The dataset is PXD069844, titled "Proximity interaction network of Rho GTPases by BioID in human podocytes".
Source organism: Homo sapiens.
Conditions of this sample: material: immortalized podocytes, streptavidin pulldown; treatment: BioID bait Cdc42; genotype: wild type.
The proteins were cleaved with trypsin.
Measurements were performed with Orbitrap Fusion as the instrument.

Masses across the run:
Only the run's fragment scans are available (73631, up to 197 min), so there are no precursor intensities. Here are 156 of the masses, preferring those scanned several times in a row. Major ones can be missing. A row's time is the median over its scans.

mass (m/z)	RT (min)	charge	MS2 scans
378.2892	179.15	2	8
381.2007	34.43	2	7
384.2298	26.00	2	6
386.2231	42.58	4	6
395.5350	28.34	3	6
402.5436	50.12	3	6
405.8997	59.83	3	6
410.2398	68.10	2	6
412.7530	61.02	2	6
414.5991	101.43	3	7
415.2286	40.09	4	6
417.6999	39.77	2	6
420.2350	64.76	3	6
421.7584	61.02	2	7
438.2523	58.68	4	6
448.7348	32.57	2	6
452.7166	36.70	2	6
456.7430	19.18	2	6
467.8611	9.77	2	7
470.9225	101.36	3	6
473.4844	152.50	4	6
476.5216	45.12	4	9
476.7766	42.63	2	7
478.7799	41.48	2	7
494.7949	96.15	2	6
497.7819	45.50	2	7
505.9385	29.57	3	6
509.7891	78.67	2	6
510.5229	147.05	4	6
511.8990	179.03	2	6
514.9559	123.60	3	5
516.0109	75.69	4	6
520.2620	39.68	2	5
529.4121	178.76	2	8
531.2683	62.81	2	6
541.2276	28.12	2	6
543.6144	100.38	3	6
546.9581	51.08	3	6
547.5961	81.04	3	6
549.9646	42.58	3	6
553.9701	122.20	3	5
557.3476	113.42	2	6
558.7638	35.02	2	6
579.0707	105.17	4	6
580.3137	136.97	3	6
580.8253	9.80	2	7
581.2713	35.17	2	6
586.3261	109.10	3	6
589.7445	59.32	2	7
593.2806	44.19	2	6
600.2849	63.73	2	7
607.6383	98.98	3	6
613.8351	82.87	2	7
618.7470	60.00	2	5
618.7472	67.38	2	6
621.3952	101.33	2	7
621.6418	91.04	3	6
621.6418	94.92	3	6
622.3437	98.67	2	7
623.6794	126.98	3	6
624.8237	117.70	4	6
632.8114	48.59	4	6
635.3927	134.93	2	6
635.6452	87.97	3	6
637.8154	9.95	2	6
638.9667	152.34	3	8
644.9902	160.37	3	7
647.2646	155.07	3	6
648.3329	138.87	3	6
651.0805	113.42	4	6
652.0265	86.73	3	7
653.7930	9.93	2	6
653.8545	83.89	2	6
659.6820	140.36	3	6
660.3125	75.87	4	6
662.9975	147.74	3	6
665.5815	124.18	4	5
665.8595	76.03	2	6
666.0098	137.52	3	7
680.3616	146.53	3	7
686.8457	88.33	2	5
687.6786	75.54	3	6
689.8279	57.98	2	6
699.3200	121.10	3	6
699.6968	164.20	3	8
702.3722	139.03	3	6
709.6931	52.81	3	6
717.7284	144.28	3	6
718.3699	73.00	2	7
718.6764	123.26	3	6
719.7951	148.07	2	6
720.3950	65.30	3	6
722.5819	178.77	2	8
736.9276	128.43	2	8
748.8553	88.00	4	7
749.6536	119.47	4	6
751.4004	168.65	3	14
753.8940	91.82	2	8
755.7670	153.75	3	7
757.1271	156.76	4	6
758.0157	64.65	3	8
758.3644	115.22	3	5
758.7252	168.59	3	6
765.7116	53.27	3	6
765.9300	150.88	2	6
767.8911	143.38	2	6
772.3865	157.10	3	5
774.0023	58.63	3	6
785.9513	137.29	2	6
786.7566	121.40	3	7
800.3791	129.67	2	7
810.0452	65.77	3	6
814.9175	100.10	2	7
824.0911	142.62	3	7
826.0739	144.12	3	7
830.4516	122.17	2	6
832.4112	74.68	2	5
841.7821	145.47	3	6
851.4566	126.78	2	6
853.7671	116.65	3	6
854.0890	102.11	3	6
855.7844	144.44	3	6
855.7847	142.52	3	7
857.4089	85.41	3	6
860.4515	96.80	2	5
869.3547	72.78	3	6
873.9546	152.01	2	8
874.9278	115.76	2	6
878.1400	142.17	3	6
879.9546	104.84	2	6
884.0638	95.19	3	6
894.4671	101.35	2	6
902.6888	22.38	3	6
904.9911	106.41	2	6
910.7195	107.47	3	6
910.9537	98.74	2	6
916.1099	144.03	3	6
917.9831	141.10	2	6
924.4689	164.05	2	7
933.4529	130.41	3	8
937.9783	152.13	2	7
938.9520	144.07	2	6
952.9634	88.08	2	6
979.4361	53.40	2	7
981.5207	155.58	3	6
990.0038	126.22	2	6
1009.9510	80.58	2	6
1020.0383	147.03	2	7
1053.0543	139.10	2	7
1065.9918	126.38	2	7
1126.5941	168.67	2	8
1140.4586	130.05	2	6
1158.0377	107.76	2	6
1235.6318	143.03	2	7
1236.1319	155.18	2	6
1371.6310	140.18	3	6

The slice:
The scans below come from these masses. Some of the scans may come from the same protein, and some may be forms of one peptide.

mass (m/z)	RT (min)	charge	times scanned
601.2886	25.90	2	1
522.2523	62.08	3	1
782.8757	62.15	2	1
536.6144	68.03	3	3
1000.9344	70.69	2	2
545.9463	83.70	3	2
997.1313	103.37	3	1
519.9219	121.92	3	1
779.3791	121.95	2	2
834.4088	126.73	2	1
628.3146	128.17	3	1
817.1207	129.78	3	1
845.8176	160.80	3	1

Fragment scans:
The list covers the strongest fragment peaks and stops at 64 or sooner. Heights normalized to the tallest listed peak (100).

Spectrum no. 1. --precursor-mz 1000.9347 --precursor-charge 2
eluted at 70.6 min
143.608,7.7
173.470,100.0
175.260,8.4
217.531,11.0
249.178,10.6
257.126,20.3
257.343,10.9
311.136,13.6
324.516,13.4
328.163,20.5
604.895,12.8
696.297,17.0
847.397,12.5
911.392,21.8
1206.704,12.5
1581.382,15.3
Call: AANAAENDFSVSQAEM[+15.9949]SSR (prob. 0.60)
Source protein: ATP-binding cassette sub-family F member 1 (ABCF1, Q8NE71), if the peptide is right
Fragment assignments: 257.126 (b3), 311.136 (b4-NH3), 328.163 (b4), 696.297 (y6), 911.392 (y8)

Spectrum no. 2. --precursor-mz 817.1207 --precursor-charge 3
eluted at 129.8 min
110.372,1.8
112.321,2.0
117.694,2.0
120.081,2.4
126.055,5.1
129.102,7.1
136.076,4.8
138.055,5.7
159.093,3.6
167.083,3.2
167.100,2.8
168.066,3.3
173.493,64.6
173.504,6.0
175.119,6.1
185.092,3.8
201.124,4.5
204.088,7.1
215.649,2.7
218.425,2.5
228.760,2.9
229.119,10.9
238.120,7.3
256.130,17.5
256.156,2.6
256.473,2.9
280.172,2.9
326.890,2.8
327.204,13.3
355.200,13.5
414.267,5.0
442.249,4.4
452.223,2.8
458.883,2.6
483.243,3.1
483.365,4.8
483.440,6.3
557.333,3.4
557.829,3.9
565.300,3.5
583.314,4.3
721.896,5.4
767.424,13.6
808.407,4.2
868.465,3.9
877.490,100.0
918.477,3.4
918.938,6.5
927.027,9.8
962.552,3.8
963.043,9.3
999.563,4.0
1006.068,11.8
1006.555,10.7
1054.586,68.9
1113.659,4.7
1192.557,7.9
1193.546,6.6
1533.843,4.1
Call: LDIPSAVPLTAEEPSFLQPLRR (prob. 0.90)
Source protein: Inactive rhomboid protein 1 (RHBDF1, Q96CC6)
Fragment assignments: 120.081 (immonium F), 167.083 (int(PS-H2O)), 175.119 (y1), 185.092 (int(PS)), 201.124 (a2), 229.119 (b2), 238.120 (int(PSA-H2O)), 256.130 (int(PSA)), 355.200 (int(PSAV)), 557.333 (y9 2+), 721.896 (y12 2+), 877.490 (y15 2+), 927.027 (y16 2+), 962.552 (y17 2+), 1006.068 (y18 2+), 1054.586 (y19 2+), 1113.659 (y9)

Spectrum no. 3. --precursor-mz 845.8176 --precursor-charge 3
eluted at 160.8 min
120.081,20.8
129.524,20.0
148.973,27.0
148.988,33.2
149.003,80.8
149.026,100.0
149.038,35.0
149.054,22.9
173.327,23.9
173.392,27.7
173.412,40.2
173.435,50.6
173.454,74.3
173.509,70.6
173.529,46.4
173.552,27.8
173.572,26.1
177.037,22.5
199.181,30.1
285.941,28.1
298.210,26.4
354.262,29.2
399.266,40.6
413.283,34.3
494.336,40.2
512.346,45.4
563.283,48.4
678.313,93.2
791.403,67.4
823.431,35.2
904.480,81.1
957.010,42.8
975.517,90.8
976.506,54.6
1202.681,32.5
Call: LLSVVLPTASQPQLLALLDSATER (prob. 0.90)
Source protein: Limbin (EVC2, Q86UK5)
Fragment assignments: 199.181 (a2), 399.266 (int(LSVV)), 413.283 (b4), 494.336 (b5-H2O), 512.346 (b5), 563.283 (y5), 678.313 (y6), 791.403 (y7), 904.480 (y8), 975.517 (y9), 1202.681 (y23-H2O 2+)

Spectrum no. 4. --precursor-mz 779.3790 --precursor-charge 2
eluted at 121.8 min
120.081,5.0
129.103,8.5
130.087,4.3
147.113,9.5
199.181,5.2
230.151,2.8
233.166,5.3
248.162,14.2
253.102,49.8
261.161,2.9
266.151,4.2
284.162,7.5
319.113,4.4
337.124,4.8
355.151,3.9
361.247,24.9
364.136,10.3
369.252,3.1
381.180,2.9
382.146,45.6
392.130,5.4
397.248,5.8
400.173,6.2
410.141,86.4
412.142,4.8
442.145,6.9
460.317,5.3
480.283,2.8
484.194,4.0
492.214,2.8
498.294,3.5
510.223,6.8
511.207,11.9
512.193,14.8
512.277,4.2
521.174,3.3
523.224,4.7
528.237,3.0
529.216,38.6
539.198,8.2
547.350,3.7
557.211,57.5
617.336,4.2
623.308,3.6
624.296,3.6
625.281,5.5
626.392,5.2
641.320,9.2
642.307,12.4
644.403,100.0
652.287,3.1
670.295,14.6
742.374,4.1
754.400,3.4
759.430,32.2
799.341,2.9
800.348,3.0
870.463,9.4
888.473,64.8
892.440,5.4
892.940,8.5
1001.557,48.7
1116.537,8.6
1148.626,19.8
Call: FETFC[+58.0055]LDPSLVTK (prob. 0.95)
Source protein: Signal recognition particle subunit SRP68 (SRP68, Q9UHB9)
Fragment assignments: 120.081 (immonium F), 129.103 (y1-H2O), 130.087 (y1-NH3), 147.113 (y1), 230.151 (y2-H2O), 248.162 (y2), 392.130 (int(TFC[+58.0055]-H2O)), 397.248 (int(PSLV)), 410.141 (int(TFC[+58.0055])), 460.317 (y4), 498.294 (int(PSLVT)), 523.224 (int(TFC[+58.0055]L)), 547.350 (y5), 626.392 (y6-H2O), 641.320 (y11 2+), 644.403 (y6), 759.430 (y7), 799.341 (b6), 800.348 (b6 isotope)

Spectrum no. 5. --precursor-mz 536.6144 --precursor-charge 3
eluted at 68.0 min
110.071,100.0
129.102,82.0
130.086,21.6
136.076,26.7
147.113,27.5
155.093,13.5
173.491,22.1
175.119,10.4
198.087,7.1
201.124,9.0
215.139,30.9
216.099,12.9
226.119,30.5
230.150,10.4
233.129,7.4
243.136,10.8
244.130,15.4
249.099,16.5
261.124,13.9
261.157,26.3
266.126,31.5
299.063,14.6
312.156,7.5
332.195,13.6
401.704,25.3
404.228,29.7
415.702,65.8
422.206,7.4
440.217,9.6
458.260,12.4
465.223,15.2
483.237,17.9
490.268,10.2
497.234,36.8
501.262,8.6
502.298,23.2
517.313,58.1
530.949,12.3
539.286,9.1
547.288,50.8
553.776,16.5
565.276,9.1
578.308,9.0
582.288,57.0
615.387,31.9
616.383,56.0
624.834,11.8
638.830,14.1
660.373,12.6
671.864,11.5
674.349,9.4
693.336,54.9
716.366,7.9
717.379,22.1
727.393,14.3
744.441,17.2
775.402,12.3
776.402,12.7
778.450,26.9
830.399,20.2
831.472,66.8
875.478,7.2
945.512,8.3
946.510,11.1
Call: HQAQIDHYLGLANK (prob. 0.99)
Source protein: Reticulon-4 (RTN4, Q9NQC3)
Fragment assignments: 110.071 (immonium H), 129.102 (y1-H2O), 130.086 (y1-NH3), 136.076 (immonium Y), 147.113 (y1), 244.130 (y2-NH3), 249.099 (b2-NH3), 261.157 (y2), 266.126 (b2), 332.195 (y3), 415.702 (b7 2+), 458.260 (y8 2+), 465.223 (b4), 497.234 (b8 2+), 502.298 (y5), 553.776 (b9 2+), 578.308 (b5), 582.288 (b10 2+), 615.387 (y6), 638.830 (b11 2+), 671.864 (y12 2+), 674.349 (b12 2+), 693.336 (b6), 778.450 (y7), 830.399 (b7)
Probable co-eluting peptide: TKPYIQVDIGGGQTK, charge 3, m/z 535.63; its peaks: 230.150 (b2), 490.268 (b4), 547.288 (y6), 660.373 (y7), 775.402 (y8), 945.512 (b8)

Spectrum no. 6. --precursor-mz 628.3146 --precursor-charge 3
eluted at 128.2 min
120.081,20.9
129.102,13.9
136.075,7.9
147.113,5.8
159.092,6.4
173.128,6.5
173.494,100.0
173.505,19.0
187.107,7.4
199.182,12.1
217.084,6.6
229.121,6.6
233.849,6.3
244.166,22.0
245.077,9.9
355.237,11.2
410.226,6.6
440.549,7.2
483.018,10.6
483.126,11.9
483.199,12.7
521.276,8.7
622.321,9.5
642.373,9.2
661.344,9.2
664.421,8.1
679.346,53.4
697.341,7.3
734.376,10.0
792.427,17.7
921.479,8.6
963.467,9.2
Call: LIQFC[+58.0055]AIDELGTNYPK (prob. 0.99)
Source protein: SAP30-binding protein (SAP30BP, Q9UHR5)
Fragment assignments: 120.081 (immonium F), 129.102 (y1-H2O), 136.075 (immonium Y), 147.113 (y1), 199.182 (a2), 244.166 (y2), 355.237 (b3), 521.276 (y4), 622.321 (y5), 679.346 (y6), 792.427 (y7), 921.479 (y8)

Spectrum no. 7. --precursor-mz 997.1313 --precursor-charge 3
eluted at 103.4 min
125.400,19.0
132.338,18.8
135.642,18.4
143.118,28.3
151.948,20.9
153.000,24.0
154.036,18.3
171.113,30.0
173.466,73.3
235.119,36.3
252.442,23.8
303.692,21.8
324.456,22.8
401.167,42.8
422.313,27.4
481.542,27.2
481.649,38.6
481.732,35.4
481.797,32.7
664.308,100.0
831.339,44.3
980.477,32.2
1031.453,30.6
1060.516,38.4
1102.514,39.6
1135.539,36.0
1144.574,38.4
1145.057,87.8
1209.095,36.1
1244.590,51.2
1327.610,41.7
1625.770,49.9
Call: VADDTAEGLSAPHTPVTPGAASLC[+58.0055]SFSSSR (prob. 0.90)
Source protein: Inactive rhomboid protein 1 (RHBDF1, Q96CC6)
Fragment assignments: 143.118 (a2), 171.113 (b2), 235.119 (int(PH)), 401.167 (b4), 664.308 (y13 2+), 831.339 (y7), 980.477 (y19 2+), 1031.453 (y9), 1102.514 (y10), 1135.539 (y23-H2O 2+), 1144.574 (y23 2+), 1209.095 (y24 2+), 1244.590 (y25 2+), 1327.610 (y13)

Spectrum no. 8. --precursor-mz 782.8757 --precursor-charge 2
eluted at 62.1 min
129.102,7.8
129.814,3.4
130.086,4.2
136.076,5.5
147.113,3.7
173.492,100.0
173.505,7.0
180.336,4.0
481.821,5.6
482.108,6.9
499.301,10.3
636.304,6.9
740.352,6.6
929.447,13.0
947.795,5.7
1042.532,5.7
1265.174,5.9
Call: YSNSALGHVNC[+58.0055]TIK (prob. 0.90)
Source protein: Reticulon-4 (RTN4, Q9NQC3)
Fragment assignments: 129.102 (y1-H2O), 130.086 (y1-NH3), 136.076 (immonium Y), 147.113 (y1), 636.304 (b6), 929.447 (b9), 1042.532 (y9)

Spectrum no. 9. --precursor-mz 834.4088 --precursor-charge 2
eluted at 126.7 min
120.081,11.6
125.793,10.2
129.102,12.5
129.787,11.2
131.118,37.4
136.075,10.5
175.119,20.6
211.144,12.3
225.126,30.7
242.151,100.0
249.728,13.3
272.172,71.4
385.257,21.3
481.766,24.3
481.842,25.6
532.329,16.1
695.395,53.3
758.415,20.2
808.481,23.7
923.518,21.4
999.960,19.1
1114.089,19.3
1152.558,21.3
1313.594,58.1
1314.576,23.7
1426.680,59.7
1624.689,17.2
Call: IQLC[+58.0055]DNDIYFIPR (prob. 0.99)
Source protein: Lysine-specific demethylase 9 (RSBN1, Q5VWQ0)
Fragment assignments: 120.081 (immonium F), 136.075 (immonium Y), 175.119 (y1), 211.144 (int(IP)), 225.126 (b2-NH3), 242.151 (b2), 272.172 (y2), 385.257 (y3), 532.329 (y4), 695.395 (y5), 808.481 (y6), 923.518 (y7), 1152.558 (y9), 1313.594 (y10), 1426.680 (y11)

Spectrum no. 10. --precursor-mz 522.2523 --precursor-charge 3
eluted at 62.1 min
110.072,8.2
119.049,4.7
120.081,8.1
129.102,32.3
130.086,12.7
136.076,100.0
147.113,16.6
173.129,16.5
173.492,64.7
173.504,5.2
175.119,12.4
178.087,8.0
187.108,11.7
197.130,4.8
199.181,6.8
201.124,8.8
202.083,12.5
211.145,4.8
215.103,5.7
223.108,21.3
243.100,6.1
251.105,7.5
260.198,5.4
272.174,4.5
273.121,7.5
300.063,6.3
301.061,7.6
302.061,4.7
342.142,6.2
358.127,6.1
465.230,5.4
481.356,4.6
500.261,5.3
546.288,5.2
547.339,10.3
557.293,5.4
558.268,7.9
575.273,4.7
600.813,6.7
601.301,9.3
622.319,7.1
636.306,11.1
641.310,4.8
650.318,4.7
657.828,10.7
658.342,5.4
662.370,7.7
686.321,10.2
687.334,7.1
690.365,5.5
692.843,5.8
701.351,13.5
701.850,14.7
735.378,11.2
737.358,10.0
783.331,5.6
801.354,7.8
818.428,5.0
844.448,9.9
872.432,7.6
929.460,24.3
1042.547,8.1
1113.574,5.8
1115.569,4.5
Same neutral mass as scan 8, at another charge and at about the same time. Recurring here: scan 8's b6, b9, y1 and y9.
Call: YSNSALGHVNC[+58.0055]TIK (prob. 0.99)
Source protein: Reticulon-4 (RTN4, Q9NQC3)
Fragment assignments: 110.072 (immonium H), 129.102 (y1-H2O), 130.086 (y1-NH3), 136.076 (immonium Y), 147.113 (y1), 202.083 (int(SN)), 223.108 (a2), 251.105 (b2), 260.198 (y2), 273.121 (int(NSA)), 465.230 (b9 2+), 557.293 (y10 2+), 600.813 (y11 2+), 636.306 (b6), 657.828 (y12 2+), 692.843 (y13-NH3 2+), 701.351 (y13 2+), 701.850 (y13 2+ isotope), 735.378 (y6), 872.432 (y7), 929.460 (b9), 1042.547 (y9), 1113.574 (y10)

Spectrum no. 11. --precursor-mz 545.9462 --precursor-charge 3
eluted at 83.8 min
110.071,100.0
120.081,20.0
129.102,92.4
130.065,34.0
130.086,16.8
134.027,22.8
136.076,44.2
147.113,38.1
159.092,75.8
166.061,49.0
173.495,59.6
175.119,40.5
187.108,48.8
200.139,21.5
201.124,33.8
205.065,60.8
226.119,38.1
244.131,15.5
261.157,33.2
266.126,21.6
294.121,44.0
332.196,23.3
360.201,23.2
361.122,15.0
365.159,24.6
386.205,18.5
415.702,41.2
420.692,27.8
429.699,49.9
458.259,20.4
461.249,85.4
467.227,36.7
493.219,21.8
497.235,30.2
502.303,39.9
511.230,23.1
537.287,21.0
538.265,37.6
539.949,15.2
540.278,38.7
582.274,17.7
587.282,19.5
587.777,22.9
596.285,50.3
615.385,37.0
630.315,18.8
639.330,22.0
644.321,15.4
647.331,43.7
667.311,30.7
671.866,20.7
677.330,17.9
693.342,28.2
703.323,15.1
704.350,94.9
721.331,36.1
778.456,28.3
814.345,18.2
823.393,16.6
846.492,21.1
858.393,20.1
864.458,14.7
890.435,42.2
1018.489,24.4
Relative to scan 5, this peptide measures about 28.00 Da heavier. The peaks in common include scan 5's y1, y2, y3, y5, y6, y7, y8 2+ and y12 2+. Shifted by that mass, divided by the ion's charge: scan 5's b2 to 294.121, b4 to 493.219, b6 to 721.331, b7 to 858.393, b7 2+ to 429.699.
Call: [+27.9949]-HQAQIDHYLGLANK (prob. 0.85)
Source protein: Reticulon-4 (RTN4, Q9NQC3)
Fragment assignments: 110.071 (immonium H), 129.102 (y1-H2O), 130.086 (y1-NH3), 136.076 (immonium Y), 147.113 (y1), 166.061 (b1), 244.131 (y2-NH3), 261.157 (y2), 266.126 (a2), 294.121 (b2), 332.196 (y3), 365.159 (b3), 420.692 (b7-H2O 2+), 429.699 (b7 2+), 458.259 (y8 2+), 493.219 (b4), 502.303 (y5), 511.230 (b8 2+), 539.949 (precursor-H2O 3+), 540.278 (precursor-NH3 3+), 587.282 (b10-H2O 2+), 587.777 (b10-NH3 2+), 596.285 (b10 2+), 615.385 (y6), 644.321 (b11-NH3 2+), 671.866 (y12 2+), 703.323 (b6-H2O), 721.331 (b6), 778.456 (y7), 858.393 (b7)

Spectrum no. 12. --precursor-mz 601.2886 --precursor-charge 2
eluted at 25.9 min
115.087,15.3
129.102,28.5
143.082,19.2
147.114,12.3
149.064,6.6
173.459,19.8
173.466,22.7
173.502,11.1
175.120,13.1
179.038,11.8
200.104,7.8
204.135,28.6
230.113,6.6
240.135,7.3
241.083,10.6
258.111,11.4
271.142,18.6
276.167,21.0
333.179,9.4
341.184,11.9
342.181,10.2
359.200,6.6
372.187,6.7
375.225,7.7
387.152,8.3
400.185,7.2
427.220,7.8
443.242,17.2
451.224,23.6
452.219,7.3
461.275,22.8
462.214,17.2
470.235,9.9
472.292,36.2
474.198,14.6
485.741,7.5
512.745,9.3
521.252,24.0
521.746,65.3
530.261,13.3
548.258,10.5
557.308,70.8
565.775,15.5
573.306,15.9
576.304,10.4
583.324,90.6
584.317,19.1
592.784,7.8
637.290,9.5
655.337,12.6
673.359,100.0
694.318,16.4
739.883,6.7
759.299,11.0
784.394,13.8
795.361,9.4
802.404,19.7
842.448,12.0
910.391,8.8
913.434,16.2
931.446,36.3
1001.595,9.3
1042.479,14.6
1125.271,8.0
Call: AAQEEPDKEGK (prob. 0.99)
Source protein: Lysine-specific demethylase 9 (RSBN1, Q5VWQ0)
Fragment assignments: 115.087 (a2), 129.102 (y1-H2O), 143.082 (b2), 147.114 (y1), 200.104 (int(AQ)), 204.135 (y2), 230.113 (int(QE-CO)), 258.111 (int(QE)), 271.142 (b3), 333.179 (y3), 341.184 (int(PDK)), 387.152 (int(QEE)), 400.185 (b4), 461.275 (y4), 521.252 (y9-H2O 2+), 521.746 (y9-NH3 2+), 530.261 (y9 2+), 565.775 (y10 2+), 576.304 (y5), 592.784 (precursor-NH3 2+), 655.337 (y6-H2O), 673.359 (y6), 784.394 (y7-H2O), 802.404 (y7), 913.434 (y8-H2O), 931.446 (y8), 1042.479 (y9-NH3)

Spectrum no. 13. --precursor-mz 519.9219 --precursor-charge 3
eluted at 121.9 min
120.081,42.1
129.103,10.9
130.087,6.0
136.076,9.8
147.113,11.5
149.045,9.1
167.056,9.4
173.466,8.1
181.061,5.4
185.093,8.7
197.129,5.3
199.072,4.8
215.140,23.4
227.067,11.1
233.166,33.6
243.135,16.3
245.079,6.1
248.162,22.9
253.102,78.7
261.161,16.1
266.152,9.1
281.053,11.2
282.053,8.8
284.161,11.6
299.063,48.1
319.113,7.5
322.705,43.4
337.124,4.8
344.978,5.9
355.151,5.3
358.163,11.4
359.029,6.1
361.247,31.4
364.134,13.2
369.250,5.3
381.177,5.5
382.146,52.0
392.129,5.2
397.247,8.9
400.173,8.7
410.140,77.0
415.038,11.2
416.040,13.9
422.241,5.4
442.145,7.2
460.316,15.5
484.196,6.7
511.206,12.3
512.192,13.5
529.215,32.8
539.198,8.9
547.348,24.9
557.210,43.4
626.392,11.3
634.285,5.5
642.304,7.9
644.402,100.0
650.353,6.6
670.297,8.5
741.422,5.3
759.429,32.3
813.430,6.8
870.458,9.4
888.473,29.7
The same neutral mass as scan 4, in a different charge state and at about the same time. The peaks in common include that scan's y1, y2, y4, y5, y6 and y7.
Call: FETFC[+58.0055]LDPSLVTK (prob. 0.98)
Source protein: Signal recognition particle subunit SRP68 (SRP68, Q9UHB9)
Fragment assignments: 120.081 (immonium F), 129.103 (y1-H2O), 130.087 (y1-NH3), 147.113 (y1), 248.162 (y2), 322.705 (y6 2+), 392.129 (int(TFC[+58.0055]-H2O)), 397.247 (int(PSLV)), 410.140 (int(TFC[+58.0055])), 460.316 (y4), 547.348 (y5), 626.392 (y6-H2O), 644.402 (y6), 741.422 (y7-H2O), 759.429 (y7)

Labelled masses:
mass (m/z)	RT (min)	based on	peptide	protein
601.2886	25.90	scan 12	AAQEEPDKEGK	RSBN1
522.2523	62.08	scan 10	YSNSALGHVNC[+58.0055]TIK	RTN4
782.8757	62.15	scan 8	YSNSALGHVNC[+58.0055]TIK	RTN4
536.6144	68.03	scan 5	HQAQIDHYLGLANK	RTN4
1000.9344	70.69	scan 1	AANAAENDFSVSQAEM[+15.9949]SSR (uncertain)	ABCF1, if the peptide is right
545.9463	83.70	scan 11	[+27.9949]-HQAQIDHYLGLANK	RTN4
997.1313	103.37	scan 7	VADDTAEGLSAPHTPVTPGAASLC[+58.0055]SFSSSR	RHBDF1
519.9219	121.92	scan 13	FETFC[+58.0055]LDPSLVTK	SRP68
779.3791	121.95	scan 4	FETFC[+58.0055]LDPSLVTK	SRP68
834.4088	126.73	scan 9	IQLC[+58.0055]DNDIYFIPR	RSBN1
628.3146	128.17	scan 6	LIQFC[+58.0055]AIDELGTNYPK	SAP30BP
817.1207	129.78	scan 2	LDIPSAVPLTAEEPSFLQPLRR	RHBDF1
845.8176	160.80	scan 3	LLSVVLPTASQPQLLALLDSATER	EVC2

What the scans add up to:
- Scans 2 and 7: 2 peptides of Inactive rhomboid protein 1 (RHBDF1, Q96CC6). These scans cover residues 22-43 and 167-196 of its 855 residues.
- Scans 5, 8, 10 and 11: 2 peptides of Reticulon-4 (RTN4, Q9NQC3). These scans cover residues 1091-1104 and 1158-1171 of its 1192 residues.
- Scans 9 and 12: 2 peptides of Lysine-specific demethylase 9 (RSBN1, Q5VWQ0). These scans cover residues 63-73 and 668-680 of its 802 residues.